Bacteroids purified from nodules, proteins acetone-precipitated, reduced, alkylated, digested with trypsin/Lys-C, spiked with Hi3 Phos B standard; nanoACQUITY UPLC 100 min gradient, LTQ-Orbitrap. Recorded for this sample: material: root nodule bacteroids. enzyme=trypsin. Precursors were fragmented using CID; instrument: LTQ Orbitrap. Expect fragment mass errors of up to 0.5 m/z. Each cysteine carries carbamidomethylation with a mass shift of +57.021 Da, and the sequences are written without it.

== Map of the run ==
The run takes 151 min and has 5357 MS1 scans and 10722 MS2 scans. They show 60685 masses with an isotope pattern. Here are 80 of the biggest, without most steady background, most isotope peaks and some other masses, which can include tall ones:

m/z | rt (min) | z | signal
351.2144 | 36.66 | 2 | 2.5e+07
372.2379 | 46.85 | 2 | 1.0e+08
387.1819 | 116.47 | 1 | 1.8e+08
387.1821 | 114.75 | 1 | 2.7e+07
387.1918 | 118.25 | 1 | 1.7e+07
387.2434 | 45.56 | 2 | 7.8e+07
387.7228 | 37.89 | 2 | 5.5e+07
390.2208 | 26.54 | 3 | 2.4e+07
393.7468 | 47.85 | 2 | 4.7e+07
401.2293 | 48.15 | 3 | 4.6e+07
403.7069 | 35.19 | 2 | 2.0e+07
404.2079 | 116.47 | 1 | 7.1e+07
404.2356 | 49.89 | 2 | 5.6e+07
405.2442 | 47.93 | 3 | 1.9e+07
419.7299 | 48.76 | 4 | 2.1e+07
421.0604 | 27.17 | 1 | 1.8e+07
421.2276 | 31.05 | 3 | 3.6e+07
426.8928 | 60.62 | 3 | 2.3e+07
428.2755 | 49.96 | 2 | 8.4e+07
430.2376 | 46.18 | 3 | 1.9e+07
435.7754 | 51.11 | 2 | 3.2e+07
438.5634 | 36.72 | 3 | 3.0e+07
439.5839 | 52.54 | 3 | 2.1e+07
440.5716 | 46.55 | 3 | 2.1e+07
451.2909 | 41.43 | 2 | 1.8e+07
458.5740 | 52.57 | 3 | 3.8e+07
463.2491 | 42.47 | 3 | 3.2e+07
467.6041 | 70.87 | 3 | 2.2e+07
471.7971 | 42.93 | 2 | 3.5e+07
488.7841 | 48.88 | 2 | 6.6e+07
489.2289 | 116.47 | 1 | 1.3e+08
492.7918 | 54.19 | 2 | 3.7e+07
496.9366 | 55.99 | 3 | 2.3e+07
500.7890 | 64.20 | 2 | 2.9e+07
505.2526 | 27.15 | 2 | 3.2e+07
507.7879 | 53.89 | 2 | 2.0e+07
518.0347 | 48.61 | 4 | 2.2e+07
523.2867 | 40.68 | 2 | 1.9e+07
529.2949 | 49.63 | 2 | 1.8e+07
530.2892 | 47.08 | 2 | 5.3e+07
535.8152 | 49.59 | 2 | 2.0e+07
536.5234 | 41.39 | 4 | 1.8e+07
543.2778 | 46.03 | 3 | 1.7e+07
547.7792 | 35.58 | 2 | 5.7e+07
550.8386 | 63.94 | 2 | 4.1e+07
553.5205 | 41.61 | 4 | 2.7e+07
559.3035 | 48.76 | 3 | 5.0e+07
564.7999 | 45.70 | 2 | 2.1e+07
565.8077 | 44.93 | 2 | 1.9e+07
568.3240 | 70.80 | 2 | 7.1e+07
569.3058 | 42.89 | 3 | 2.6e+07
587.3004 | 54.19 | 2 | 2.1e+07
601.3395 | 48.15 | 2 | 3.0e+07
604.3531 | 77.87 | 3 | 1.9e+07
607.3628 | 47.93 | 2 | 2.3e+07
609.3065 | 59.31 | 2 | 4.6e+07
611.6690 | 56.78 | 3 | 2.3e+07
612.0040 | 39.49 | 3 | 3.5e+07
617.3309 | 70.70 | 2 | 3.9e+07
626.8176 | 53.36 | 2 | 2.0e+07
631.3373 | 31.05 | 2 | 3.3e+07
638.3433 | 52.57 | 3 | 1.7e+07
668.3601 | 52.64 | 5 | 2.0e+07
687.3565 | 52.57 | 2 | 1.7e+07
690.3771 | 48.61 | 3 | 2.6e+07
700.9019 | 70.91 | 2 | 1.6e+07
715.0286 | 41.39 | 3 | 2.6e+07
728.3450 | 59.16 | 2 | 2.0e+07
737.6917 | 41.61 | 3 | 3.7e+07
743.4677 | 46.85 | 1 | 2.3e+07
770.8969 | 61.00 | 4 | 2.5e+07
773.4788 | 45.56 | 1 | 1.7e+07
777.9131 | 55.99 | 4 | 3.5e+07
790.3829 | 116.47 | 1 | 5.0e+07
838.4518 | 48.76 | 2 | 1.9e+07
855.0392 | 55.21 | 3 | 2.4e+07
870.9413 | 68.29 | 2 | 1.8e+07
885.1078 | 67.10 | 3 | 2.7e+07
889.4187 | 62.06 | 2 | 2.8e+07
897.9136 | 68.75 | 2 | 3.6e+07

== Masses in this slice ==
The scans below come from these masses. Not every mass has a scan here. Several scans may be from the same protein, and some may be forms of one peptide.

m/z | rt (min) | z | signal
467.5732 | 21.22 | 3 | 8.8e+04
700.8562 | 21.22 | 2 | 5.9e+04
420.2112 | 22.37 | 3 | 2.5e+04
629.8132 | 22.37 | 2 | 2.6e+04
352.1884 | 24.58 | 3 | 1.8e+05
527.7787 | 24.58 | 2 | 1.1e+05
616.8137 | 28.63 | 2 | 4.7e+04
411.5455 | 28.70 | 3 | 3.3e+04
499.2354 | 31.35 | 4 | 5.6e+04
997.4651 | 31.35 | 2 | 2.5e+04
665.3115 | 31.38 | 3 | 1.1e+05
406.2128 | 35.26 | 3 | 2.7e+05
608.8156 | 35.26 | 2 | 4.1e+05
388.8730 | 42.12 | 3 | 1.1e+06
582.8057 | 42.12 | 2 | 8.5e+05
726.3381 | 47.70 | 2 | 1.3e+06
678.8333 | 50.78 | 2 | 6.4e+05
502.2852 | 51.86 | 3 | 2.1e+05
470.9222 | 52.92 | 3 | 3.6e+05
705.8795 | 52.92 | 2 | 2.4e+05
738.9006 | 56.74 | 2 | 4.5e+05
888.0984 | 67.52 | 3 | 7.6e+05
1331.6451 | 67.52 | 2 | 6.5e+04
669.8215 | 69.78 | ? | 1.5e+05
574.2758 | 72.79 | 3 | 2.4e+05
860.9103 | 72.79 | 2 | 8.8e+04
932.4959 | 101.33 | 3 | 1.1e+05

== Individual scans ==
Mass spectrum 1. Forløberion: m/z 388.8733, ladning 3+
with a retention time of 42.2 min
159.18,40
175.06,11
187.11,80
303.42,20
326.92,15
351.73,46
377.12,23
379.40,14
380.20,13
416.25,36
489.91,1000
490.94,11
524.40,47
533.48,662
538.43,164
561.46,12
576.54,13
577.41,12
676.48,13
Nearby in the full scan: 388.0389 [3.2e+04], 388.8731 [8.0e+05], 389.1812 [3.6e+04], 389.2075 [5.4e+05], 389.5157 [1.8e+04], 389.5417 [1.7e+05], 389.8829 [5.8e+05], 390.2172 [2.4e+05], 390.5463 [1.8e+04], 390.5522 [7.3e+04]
Best candidate: VSFEVGQDRK
Confidence: 0.99
From: Cold-shock protein (BA011_26545, A0A1B1CHV3)
Identified fragments: [(489.91, "y8 2+"), (533.48, "y9 2+"), (187.11, "b2"), (524.40, "y9-H2O 2+"), (351.73, "y6 2+"), (159.18, "a2"), (416.25, "y7 2+")]

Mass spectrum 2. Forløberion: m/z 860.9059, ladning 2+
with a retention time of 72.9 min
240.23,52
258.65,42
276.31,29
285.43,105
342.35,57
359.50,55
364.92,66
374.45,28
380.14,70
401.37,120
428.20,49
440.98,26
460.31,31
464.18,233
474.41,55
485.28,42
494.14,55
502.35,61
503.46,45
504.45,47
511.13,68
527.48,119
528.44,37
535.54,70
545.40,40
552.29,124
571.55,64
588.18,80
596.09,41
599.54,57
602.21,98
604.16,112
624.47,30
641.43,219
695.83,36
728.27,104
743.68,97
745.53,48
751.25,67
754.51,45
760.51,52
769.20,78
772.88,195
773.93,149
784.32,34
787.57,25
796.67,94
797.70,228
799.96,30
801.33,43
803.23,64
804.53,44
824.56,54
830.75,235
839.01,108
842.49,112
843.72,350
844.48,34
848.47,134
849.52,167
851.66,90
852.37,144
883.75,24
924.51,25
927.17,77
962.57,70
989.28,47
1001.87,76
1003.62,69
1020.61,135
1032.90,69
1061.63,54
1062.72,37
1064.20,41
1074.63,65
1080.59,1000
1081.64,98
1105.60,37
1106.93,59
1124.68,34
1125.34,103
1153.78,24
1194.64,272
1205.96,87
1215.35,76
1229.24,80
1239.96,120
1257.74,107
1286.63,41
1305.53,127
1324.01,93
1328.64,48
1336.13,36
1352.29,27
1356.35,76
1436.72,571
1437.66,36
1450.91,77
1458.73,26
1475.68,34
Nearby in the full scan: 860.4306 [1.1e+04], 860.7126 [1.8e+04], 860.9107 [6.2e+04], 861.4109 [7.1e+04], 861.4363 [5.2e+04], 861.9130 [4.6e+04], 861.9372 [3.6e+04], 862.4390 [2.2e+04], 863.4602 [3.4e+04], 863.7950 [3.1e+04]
Best candidate: HFLENPGEFADAFAR
Confidence: 0.90
From: Catalase-peroxidase (katG, A0A2Z4YQD1)
Identified fragments: [(1080.59, "y10"), (1436.72, "y13"), (1194.64, "y11"), (464.18, "y4 or y8 2+"), (797.70, "y7"), (641.43, "b5"), (527.48, "b4"), (1257.74, "b11"), (285.43, "b2"), (1081.64, "y10 13C"), (1328.64, "b12"), (528.44, "b4 13C"), (1437.66, "y13 13C"), (1124.68, "b10-H2O"), (1475.68, "b13"), (624.47, "b5-NH3"), (1458.73, "b13-NH3"), (924.51, "b8")]

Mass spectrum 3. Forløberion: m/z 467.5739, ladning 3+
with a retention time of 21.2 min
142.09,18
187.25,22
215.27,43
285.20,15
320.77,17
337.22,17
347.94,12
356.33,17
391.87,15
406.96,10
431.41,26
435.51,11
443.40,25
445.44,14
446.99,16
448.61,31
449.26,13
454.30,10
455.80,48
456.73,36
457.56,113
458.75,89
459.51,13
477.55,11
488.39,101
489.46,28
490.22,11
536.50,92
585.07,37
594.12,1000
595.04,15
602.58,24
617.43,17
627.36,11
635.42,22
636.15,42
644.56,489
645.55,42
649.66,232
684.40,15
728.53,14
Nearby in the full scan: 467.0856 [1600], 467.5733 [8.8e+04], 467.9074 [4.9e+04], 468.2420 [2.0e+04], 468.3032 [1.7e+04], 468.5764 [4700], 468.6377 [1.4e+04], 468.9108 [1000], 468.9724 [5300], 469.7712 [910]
Best candidate: ITDGRGGAGQGQQR
Confidence: 0.90
From: Catalase-peroxidase (katG, A0A2Z4YQD1)
Identified fragments: [(594.12, "y12 2+"), (644.56, "y13 2+"), (457.56, "b10 2+"), (488.39, "y4"), (536.50, "y11 2+"), (215.27, "b2"), (585.07, "y12-H2O 2+"), (489.46, "y4 13C"), (431.41, "y3"), (635.42, "y13-H2O 2+"), (187.25, "a2")]

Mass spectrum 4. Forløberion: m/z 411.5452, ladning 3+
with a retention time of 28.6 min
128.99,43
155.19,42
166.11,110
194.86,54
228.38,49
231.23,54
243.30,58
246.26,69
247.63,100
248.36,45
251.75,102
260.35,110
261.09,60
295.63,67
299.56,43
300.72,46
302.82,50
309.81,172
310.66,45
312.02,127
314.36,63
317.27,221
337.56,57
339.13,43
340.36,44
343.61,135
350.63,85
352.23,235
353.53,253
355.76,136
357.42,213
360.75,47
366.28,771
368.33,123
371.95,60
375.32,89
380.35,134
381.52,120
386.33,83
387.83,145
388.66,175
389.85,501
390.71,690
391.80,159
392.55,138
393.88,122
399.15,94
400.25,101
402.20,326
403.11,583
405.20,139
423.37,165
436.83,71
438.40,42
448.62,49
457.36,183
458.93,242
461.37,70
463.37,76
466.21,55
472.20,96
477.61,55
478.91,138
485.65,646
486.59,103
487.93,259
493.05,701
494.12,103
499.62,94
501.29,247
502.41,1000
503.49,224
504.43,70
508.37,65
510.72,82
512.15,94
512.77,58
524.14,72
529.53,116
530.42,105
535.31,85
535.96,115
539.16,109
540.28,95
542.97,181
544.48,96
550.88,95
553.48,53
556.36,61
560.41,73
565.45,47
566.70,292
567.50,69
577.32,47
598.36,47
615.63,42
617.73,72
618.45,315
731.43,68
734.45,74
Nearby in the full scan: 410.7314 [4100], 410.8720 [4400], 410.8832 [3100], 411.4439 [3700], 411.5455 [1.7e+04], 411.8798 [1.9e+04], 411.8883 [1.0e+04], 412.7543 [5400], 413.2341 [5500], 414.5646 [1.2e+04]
Best candidate: RAM(ox)NEINAAAR
Confidence: 0.99
From: Band 7 domain-containing protein (PHAVU_004G026100g, V7BZ82, Phaseolus vulgaris)
Identified fragments: [(502.41, "y5"), (366.28, "b6 2+"), (618.45, "b5"), (458.93, "b8 2+"), (317.27, "y3"), (309.81, "b5 2+"), (423.37, "b7 2+"), (539.16, "y10 2+"), (251.75, "y5 2+"), (375.32, "b3"), (246.26, "y2"), (731.43, "b6")]

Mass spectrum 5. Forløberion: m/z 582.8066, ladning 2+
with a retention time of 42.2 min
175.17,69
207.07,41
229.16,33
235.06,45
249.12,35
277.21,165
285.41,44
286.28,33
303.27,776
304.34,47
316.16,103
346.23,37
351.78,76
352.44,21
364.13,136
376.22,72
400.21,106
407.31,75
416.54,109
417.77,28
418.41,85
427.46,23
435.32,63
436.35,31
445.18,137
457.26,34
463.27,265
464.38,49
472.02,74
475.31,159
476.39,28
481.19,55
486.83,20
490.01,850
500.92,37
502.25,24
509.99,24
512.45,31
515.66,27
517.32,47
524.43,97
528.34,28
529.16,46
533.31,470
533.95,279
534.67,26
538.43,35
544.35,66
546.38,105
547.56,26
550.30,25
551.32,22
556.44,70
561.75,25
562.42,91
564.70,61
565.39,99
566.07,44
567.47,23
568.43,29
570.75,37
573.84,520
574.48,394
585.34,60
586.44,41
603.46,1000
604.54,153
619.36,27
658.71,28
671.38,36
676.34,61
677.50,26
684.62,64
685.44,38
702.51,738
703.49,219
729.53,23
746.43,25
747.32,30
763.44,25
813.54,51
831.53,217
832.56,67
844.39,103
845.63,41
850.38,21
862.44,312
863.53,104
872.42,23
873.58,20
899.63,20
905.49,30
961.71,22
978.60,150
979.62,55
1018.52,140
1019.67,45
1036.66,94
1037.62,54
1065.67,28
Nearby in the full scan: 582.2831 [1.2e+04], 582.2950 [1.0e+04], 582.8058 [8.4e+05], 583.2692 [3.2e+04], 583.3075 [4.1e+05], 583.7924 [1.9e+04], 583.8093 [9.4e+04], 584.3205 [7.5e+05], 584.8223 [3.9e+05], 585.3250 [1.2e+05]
The same neutral mass as scan 1, in a different charge state and at about the same time. The peaks in common include that scan's y7 2+, y8 2+ and y9 2+.
Best candidate: VSFEVGQDRK
Confidence: 0.99
From: Cold-shock protein (BA011_26545, A0A1B1CHV3)
Identified fragments: [(603.46, "y5"), (490.01, "y8 2+"), (303.27, "y2"), (702.51, "y6"), (573.84, "p-H2O 2+"), (533.31, "y9 2+"), (862.44, "b8"), (463.27, "b4"), (703.49, "y6 13C"), (831.53, "y7"), (604.54, "y5 13C"), (978.60, "y8"), (1018.52, "b9"), (445.18, "b4-H2O"), (416.54, "y7 2+"), (400.21, "y3-H2O"), (546.38, "y4"), (863.53, "b8 13C"), (316.16, "b3-H2O"), (844.39, "b8-H2O"), (524.43, "y9-H2O 2+"), (562.42, "b5"), (418.41, "y3"), (832.56, "y7 13C"), (544.35, "b5-H2O"), (435.32, "a4"), (585.34, "y5-H2O"), (979.62, "y8 13C"), (813.54, "y7-H2O"), (464.38, "b4 13C"), (1019.67, "b9 13C"), (528.34, "y4-H2O"), (1065.67, "y9"), (619.36, "b6"), (547.56, "y4 13C"), (729.53, "b7-H2O")]

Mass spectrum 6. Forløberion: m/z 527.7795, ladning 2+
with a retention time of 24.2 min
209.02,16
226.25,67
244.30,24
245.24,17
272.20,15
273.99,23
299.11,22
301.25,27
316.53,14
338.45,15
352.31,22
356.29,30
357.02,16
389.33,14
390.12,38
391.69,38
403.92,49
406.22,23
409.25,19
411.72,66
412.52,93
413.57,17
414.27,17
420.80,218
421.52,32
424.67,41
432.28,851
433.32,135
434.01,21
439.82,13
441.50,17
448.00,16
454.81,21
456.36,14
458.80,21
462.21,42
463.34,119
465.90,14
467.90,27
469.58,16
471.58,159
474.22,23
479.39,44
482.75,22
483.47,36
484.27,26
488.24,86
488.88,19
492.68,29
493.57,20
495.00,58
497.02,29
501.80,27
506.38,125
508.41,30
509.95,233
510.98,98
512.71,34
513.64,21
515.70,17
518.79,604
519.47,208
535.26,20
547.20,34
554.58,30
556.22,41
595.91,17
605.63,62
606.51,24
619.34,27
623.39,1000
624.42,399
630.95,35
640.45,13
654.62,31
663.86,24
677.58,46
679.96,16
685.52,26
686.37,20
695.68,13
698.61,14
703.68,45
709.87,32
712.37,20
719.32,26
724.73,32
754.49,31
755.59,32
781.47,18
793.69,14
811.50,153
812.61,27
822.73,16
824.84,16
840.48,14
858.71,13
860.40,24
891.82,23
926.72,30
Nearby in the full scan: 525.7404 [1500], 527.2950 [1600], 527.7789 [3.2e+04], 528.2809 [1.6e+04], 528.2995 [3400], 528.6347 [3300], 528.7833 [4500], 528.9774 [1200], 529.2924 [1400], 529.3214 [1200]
Best candidate: LTHRDMGPK
Confidence: 0.99
From: Catalase-peroxidase (katG, A0A2Z4YQD1)
Identified fragments: [(623.39, "b5"), (432.28, "y4"), (518.79, "p-H2O 2+"), (624.42, "b5 13C"), (420.80, "y7 2+"), (471.58, "y8 2+"), (811.50, "b7"), (433.32, "y4 13C"), (226.25, "y2-H2O"), (754.49, "b6"), (508.41, "b4"), (812.61, "b7 13C"), (301.25, "y3"), (244.30, "y2")]

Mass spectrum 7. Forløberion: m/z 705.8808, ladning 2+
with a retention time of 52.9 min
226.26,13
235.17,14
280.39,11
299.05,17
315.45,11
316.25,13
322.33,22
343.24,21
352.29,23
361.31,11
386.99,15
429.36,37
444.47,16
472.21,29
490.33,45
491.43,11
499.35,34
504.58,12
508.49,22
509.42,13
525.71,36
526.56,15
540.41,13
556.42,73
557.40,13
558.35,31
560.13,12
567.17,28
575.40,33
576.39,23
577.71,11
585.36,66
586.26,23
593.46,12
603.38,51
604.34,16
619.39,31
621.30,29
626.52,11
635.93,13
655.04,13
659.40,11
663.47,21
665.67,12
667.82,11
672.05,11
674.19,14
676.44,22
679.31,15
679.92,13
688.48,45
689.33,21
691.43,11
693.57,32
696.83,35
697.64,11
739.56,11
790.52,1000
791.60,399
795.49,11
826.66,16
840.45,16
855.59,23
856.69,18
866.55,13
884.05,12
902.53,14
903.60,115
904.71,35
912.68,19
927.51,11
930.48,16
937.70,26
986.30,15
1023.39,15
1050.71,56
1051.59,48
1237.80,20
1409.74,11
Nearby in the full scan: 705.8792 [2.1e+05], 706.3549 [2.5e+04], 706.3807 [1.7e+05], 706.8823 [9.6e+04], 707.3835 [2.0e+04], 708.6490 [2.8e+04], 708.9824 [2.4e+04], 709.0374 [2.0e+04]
Best candidate: SSSVFIPHGPGAVR
Confidence: 0.99
From: Band 7 domain-containing protein (PHAVU_004G026100g, V7BZ82, Phaseolus vulgaris)
Identified fragments: [(790.52, "y8"), (791.60, "y8 13C"), (903.60, "y9"), (556.42, "y6"), (1050.71, "y10"), (603.38, "b6-H2O"), (490.33, "b5-H2O"), (904.71, "y9 13C"), (499.35, "y5"), (575.40, "y11 2+"), (693.57, "y7"), (621.30, "b6"), (855.59, "b8"), (676.44, "y7-NH3"), (508.49, "b5"), (343.24, "b4-H2O"), (604.34, "b6-H2O 13C"), (557.40, "y6 13C"), (491.43, "b5-H2O 13C")]

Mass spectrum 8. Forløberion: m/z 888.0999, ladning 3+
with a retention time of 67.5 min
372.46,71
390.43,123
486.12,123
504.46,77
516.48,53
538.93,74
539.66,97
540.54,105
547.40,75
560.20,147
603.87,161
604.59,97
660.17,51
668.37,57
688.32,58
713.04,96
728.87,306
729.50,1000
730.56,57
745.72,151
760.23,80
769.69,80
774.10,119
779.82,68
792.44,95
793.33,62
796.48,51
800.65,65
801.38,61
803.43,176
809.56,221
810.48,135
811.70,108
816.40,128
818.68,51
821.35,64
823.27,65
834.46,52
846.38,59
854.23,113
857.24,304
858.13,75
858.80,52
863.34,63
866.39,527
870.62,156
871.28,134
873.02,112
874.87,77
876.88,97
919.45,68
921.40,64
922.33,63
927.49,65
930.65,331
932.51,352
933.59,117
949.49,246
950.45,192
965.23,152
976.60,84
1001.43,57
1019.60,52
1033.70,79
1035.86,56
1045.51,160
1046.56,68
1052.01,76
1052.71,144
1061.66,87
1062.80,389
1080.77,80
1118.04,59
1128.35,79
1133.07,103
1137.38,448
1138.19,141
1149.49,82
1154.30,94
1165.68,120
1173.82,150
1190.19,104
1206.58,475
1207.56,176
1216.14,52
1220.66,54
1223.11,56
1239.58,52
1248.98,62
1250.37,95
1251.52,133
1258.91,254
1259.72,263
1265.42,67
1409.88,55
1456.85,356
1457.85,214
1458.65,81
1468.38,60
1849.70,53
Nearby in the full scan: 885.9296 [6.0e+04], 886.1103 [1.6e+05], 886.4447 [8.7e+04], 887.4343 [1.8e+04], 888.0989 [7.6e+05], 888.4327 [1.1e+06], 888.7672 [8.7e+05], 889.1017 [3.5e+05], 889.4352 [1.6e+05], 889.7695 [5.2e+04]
Best candidate: THGAGDPSLIGAEPEGGAIEDQGLGWK
Confidence: 0.99
From: Catalase-peroxidase (katG, A0A2Z4YQD1)
Identified fragments: [(866.39, "b19 2+"), (1206.58, "b13"), (1137.38, "b24 2+"), (1062.80, "y21 2+"), (1456.85, "y14"), (932.51, "y8"), (930.65, "b20 2+"), (728.87, "y14 2+"), (857.24, "y17 2+ or b19-H2O 2+"), (1258.91, "b26 2+"), (949.49, "b10"), (809.56, "b18 2+"), (1457.85, "y14 13C"), (803.43, "y7"), (1207.56, "b13 13C"), (603.87, "b13 2+"), (1045.51, "y9"), (745.72, "b16 2+"), (560.20, "y5"), (1165.68, "b25 2+"), (774.10, "b17 2+"), (933.59, "y8 13C"), (1080.77, "b23 2+"), (1052.01, "b22 2+"), (1046.56, "y9 13C"), (688.32, "y6")]

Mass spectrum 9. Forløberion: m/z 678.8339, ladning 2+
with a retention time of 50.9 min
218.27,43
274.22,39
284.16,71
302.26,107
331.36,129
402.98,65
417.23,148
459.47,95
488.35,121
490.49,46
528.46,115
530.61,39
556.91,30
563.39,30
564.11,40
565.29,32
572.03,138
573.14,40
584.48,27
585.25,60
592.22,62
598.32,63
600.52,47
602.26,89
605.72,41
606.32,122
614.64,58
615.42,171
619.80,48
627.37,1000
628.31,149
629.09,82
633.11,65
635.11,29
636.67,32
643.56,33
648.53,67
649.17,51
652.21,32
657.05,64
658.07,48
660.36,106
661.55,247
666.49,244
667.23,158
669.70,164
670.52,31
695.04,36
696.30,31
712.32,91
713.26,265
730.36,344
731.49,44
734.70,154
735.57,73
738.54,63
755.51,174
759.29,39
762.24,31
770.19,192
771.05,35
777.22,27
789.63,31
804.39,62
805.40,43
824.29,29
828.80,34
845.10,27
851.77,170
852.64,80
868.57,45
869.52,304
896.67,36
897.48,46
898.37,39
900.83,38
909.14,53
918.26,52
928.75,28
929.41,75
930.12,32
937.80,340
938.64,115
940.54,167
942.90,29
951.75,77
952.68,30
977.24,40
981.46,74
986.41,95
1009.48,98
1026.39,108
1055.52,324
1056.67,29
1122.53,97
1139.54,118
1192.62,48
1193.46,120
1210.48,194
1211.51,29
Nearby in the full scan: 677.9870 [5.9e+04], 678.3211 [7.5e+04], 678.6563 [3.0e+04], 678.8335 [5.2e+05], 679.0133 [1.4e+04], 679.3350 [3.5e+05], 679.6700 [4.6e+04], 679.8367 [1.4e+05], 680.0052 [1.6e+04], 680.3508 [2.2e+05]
Best candidate: DWDANQPAQLAK
Confidence: 0.99
From: Catalase-peroxidase (katG, A0A2Z4YQD1)
Identified fragments: [(627.37, "y6"), (730.36, "b6"), (1055.52, "y10"), (869.52, "y8"), (713.26, "b6-NH3"), (1210.48, "b11"), (755.51, "y7"), (940.54, "y9"), (669.70, "p-H2O 2+"), (628.31, "y6 13C"), (417.23, "b3"), (331.36, "y3"), (488.35, "b4"), (1193.46, "b11-NH3"), (1139.54, "b10"), (528.46, "y10 2+"), (1026.39, "b9"), (302.26, "b2"), (1009.48, "b9-NH3"), (1122.53, "b10-NH3"), (459.47, "y4"), (712.32, "b6-H2O"), (602.26, "b5"), (284.16, "b2-H2O"), (738.54, "y7-NH3"), (585.25, "b5-NH3"), (1192.62, "b11-H2O"), (731.49, "b6 13C"), (218.27, "y2"), (274.22, "a2"), (1056.67, "y10 13C"), (1211.51, "b11 13C")]

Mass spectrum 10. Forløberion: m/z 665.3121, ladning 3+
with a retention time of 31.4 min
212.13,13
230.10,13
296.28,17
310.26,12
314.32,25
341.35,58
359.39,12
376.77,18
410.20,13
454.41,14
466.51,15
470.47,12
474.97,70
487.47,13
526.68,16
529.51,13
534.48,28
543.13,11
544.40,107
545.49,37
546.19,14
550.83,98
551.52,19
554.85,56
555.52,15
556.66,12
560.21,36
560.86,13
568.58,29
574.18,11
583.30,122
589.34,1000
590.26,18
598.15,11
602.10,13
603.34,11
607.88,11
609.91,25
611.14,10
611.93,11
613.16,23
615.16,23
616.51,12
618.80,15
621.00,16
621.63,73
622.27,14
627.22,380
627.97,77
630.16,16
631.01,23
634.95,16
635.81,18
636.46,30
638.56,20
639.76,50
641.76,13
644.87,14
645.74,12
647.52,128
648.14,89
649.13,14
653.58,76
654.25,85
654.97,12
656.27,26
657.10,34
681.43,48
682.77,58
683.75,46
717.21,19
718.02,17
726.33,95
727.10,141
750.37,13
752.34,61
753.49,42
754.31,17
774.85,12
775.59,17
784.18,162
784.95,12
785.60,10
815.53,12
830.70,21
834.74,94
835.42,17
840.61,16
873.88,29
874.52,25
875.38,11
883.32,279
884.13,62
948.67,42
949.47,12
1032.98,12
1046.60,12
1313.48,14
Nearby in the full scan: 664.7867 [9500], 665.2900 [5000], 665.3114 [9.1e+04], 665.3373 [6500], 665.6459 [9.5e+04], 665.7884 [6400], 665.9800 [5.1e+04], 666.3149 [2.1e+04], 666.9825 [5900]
Best candidate: DNPTDSAGKCPVAHGNTPR
Confidence: 0.99
From: Catalase-peroxidase (katG, A0A2Z4YQD1)
Identified fragments: [(589.34, "y17 3+"), (627.22, "y18 3+"), (883.32, "y17 2+"), (784.18, "y15 2+"), (647.52, "y12 2+"), (544.40, "y5"), (550.83, "y16-H2O 3+"), (834.74, "y16 2+"), (474.97, "y9 2+"), (752.34, "y7"), (682.77, "y13 2+"), (341.35, "y6 2+"), (554.85, "y10 2+"), (681.43, "y6"), (948.67, "y9"), (545.49, "y5 13C"), (609.91, "y11-H2O 2+"), (949.47, "y9 13C")]

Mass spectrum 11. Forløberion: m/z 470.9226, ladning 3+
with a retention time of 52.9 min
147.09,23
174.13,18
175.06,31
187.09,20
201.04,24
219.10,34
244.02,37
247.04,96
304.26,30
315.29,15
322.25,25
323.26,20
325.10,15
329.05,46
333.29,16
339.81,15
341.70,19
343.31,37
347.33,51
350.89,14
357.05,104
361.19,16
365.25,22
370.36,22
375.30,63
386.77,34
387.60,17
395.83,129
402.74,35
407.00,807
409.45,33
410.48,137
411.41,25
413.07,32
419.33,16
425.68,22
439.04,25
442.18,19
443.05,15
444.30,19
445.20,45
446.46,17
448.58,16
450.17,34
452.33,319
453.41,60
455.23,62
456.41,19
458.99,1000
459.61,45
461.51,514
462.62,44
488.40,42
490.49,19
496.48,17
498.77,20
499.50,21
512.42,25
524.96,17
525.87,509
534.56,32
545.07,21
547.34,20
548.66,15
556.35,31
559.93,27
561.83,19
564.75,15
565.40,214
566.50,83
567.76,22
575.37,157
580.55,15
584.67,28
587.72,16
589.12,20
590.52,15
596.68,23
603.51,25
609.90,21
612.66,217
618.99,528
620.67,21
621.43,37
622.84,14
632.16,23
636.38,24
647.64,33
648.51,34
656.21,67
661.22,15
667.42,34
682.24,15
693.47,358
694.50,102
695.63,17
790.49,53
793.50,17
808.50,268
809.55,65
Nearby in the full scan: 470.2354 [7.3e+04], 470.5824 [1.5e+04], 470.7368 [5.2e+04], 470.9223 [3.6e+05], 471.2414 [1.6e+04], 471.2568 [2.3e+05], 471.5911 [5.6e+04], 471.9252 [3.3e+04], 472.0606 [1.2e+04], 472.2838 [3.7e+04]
Same neutral mass as scan 7, in a different charge state and at about the same time. Shared peaks include that scan's b6, y6, y7, y8 and y11 2+.
Best candidate: SSSVFIPHGPGAVR
Confidence: 0.99
From: Band 7 domain-containing protein (PHAVU_004G026100g, V7BZ82, Phaseolus vulgaris)
Identified fragments: [(618.99, "y12 2+ or b13 2+"), (525.87, "y10 2+"), (693.47, "y7"), (452.33, "y9 2+"), (575.37, "y11 2+"), (395.83, "y8 2+"), (694.50, "y7 13C"), (790.49, "y8"), (621.43, "b6"), (556.35, "y6"), (147.09, "a2")]

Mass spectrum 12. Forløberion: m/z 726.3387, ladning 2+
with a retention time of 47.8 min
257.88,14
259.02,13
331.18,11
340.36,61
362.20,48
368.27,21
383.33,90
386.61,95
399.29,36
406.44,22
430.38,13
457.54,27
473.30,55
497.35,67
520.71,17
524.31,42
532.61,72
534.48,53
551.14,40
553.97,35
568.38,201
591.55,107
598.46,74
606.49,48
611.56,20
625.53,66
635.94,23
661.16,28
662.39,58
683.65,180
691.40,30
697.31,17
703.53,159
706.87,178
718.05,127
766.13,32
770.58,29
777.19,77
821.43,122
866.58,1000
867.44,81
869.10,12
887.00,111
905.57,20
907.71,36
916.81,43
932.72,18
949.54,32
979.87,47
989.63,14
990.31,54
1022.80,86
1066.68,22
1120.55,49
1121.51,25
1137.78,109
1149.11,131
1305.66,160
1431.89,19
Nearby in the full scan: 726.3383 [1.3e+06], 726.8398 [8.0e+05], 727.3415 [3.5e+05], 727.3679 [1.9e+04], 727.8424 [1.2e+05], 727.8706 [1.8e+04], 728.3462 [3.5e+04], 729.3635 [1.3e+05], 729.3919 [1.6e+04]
Best candidate: NAEASIPDAYDASK
Confidence: 0.80
From: Catalase-peroxidase (katG, A0A2Z4YQD1), if the peptide is right
Identified fragments: [(866.58, "y8"), (568.38, "b6-H2O"), (683.65, "b7"), (1305.66, "b13"), (1137.78, "y11"), (386.61, "b4"), (867.44, "y8 13C"), (473.30, "b5"), (770.58, "a8"), (1066.68, "y10"), (368.27, "b4-H2O")]

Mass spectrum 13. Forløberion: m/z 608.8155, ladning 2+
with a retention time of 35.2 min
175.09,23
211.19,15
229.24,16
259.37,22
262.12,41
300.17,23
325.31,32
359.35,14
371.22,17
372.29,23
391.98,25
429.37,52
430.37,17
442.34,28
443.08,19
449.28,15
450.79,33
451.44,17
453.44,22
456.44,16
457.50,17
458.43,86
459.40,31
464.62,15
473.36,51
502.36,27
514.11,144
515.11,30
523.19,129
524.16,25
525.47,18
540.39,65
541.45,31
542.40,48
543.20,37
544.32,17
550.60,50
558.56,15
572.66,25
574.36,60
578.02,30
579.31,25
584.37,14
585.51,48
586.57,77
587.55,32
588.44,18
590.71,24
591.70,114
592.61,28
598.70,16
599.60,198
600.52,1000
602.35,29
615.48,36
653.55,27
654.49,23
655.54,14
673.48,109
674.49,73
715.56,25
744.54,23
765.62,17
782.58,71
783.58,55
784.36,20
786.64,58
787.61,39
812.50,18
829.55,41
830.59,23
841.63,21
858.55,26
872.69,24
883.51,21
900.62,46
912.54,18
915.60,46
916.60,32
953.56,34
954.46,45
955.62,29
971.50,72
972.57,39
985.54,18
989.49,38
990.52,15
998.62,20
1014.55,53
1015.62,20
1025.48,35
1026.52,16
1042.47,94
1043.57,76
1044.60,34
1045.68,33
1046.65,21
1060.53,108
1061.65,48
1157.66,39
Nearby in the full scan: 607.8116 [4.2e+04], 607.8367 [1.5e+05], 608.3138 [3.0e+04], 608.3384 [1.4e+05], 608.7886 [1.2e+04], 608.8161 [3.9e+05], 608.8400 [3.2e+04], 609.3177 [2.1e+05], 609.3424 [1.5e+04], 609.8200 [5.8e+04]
Best candidate: RAMNEINAAAR
Confidence: 0.99
From: Band 7 domain-containing protein (PHAVU_004G026100g, V7BZ82, Phaseolus vulgaris)
Identified fragments: [(599.60, "p-H2O 2+"), (1060.53, "y10"), (1042.47, "b10"), (473.36, "b4"), (1061.65, "y10 13C"), (954.46, "b9-NH3"), (829.55, "b7"), (989.49, "y9"), (615.48, "y6"), (1025.48, "b10-NH3"), (953.56, "b9-H2O"), (602.35, "b5"), (955.62, "b9-NH3 13C"), (502.36, "y5"), (858.55, "y8"), (175.09, "y1"), (744.54, "y7"), (300.17, "y3-NH3"), (830.59, "b7 13C"), (883.51, "b8-NH3"), (1026.52, "b10-NH3 13C"), (990.52, "y9 13C")]

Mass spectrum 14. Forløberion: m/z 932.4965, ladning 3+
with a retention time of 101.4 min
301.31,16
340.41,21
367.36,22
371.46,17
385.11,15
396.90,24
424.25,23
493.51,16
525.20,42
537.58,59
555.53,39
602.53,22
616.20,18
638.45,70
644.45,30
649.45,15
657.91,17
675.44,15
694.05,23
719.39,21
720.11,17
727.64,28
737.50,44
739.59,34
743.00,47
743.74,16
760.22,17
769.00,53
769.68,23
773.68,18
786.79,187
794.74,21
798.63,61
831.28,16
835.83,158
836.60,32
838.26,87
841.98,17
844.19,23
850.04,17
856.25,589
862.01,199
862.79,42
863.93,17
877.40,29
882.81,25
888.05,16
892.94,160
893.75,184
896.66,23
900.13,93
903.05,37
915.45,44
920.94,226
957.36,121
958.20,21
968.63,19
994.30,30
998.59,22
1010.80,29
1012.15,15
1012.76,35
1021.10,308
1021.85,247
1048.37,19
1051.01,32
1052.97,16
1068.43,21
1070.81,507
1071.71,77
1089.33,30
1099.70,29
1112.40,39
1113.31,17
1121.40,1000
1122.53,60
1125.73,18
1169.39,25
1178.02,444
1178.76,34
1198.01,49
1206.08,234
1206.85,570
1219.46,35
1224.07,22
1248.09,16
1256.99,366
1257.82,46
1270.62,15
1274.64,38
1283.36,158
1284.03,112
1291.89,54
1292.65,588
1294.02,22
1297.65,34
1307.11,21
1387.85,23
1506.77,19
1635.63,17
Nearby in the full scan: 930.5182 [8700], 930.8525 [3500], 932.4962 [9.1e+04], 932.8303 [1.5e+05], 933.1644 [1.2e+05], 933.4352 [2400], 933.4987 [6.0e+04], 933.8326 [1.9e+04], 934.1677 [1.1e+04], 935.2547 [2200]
Best candidate: VLATGLTVQELVSTAWASASTFRGSDK
Confidence: 0.99
From: Catalase-peroxidase (katG, A0A2Z4YQD1)
Identified fragments: [(1121.40, "y21 2+"), (1292.65, "y25 2+"), (1070.81, "y20 2+"), (1178.02, "y22 2+"), (1256.99, "y24 2+"), (1021.10, "y19 2+"), (1206.08, "y23 2+"), (862.01, "y25 3+ or b17-H2O 2+"), (786.79, "y15 2+"), (892.94, "y17 2+"), (835.83, "y16 2+ or b16 2+"), (1283.36, "y25-H2O 2+"), (957.36, "y18 2+"), (838.26, "y24 3+"), (737.50, "b8-H2O"), (555.53, "b6"), (424.25, "b5-H2O"), (1224.07, "b24 2+")]

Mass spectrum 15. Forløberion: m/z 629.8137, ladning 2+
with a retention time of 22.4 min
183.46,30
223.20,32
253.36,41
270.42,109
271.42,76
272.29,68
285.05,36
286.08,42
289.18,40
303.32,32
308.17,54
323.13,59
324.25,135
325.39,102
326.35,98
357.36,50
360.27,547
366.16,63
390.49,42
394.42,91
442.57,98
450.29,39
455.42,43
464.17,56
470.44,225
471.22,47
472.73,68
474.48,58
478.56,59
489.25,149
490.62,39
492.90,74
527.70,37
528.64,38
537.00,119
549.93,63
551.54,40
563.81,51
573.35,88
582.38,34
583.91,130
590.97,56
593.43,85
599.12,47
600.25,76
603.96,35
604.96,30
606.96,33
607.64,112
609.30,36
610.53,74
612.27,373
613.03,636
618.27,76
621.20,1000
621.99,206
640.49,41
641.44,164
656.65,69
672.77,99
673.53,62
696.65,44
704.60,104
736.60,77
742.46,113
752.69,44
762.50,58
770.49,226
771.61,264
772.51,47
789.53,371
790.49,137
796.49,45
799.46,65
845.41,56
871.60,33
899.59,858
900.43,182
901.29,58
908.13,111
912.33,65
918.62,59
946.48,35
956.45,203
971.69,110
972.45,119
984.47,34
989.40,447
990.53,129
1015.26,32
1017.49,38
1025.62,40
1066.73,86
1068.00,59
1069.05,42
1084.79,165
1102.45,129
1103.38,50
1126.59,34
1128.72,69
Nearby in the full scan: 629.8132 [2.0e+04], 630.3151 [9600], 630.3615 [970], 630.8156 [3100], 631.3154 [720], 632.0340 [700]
Best candidate: IRAEGNEEGQR
Confidence: 0.99
From: Protein HflC (A4U53_29525, A0A179BHJ8)
Identified fragments: [(621.20, "p-H2O 2+"), (899.59, "b8"), (360.27, "y3"), (989.40, "y9"), (789.53, "y7"), (770.49, "b7"), (470.44, "b4"), (956.45, "b9"), (900.43, "b8 13C"), (1084.79, "b10"), (641.44, "b6"), (489.25, "y4"), (790.49, "y7 13C"), (324.25, "b3-NH3"), (990.53, "y9 13C"), (972.45, "y9-NH3"), (742.46, "a7"), (270.42, "b2"), (573.35, "y10 2+"), (1066.73, "b10-H2O"), (918.62, "y8"), (253.36, "b2-NH3"), (303.32, "y2")]

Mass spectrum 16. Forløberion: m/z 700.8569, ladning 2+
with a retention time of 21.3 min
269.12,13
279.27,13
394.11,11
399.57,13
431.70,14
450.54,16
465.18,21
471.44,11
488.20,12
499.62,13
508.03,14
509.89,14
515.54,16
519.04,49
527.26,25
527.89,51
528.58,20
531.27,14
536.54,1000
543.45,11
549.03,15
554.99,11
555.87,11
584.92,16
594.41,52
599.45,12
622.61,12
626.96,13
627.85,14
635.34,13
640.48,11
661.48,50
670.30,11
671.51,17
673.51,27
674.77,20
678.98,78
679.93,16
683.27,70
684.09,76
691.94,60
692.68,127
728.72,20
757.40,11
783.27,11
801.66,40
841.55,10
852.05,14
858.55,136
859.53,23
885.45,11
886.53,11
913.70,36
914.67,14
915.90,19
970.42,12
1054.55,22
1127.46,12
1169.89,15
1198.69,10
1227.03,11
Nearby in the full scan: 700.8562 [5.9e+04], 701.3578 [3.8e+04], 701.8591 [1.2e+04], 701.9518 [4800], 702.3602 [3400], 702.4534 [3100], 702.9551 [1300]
Best candidate: ITDGRGGAGQGQQR
Confidence: 0.99
From: Catalase-peroxidase (katG, A0A2Z4YQD1)
Identified fragments: [(536.54, "y11 2+"), (858.55, "y9"), (691.94, "p-H2O 2+"), (801.66, "y8"), (913.70, "b10"), (673.51, "y6"), (859.53, "y9 13C"), (728.72, "b8"), (914.67, "b10 13C")]

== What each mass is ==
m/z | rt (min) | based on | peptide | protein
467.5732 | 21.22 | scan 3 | ITDGRGGAGQGQQR | katG
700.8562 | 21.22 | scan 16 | ITDGRGGAGQGQQR | katG
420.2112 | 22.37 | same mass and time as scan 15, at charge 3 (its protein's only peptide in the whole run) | IRAEGNEEGQR | Protein HflC (A0A179BHJ8) (rests on one peptide)
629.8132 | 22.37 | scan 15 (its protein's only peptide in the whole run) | IRAEGNEEGQR | Protein HflC (A0A179BHJ8) (rests on one peptide)
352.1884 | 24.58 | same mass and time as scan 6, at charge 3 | LTHRDMGPK | katG
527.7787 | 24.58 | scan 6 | LTHRDMGPK | katG
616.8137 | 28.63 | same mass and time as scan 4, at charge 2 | RAM(ox)NEINAAAR | Band 7 domain-containing protein (V7BZ82)
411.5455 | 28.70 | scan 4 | RAM(ox)NEINAAAR | Band 7 domain-containing protein (V7BZ82)
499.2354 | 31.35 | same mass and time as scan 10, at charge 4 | DNPTDSAGKCPVAHGNTPR | katG
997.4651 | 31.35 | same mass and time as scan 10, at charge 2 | DNPTDSAGKCPVAHGNTPR | katG
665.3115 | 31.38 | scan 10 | DNPTDSAGKCPVAHGNTPR | katG
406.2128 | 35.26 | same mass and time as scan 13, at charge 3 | RAMNEINAAAR | Band 7 domain-containing protein (V7BZ82)
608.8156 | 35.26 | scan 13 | RAMNEINAAAR | Band 7 domain-containing protein (V7BZ82)
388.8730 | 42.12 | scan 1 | VSFEVGQDRK | Cold-shock protein (A0A1B1CHV3)
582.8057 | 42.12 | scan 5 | VSFEVGQDRK | Cold-shock protein (A0A1B1CHV3)
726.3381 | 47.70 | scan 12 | NAEASIPDAYDASK (uncertain) | katG, if the peptide is right
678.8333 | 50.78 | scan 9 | DWDANQPAQLAK | katG
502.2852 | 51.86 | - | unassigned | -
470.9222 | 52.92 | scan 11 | SSSVFIPHGPGAVR | Band 7 domain-containing protein (V7BZ82)
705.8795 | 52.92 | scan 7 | SSSVFIPHGPGAVR | Band 7 domain-containing protein (V7BZ82)
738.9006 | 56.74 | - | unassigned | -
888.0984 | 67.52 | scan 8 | THGAGDPSLIGAEPEGGAIEDQGLGWK | katG
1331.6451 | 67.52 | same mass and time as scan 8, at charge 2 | THGAGDPSLIGAEPEGGAIEDQGLGWK | katG
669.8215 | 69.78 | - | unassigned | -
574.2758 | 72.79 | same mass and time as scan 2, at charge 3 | HFLENPGEFADAFAR | katG
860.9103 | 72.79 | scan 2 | HFLENPGEFADAFAR | katG
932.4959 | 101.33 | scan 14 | VLATGLTVQELVSTAWASASTFRGSDK | katG

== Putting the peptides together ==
- Scans 2, 3, 6, 8, 9, 10, 14 and 16: 7 peptides of Catalase-peroxidase (katG, A0A2Z4YQD1). These scans cover residues 2-20, 104-117, 264-290, 384-398, 403-411, 450-476 and 492-503 of its 728 residues. Scan 12 may belong here too.
- Scans 4, 7, 11 and 13: 2 peptides of Band 7 domain-containing protein (PHAVU_004G026100g, V7BZ82, Phaseolus vulgaris). These scans cover residues 159-169 and 255-268 of its 287 residues.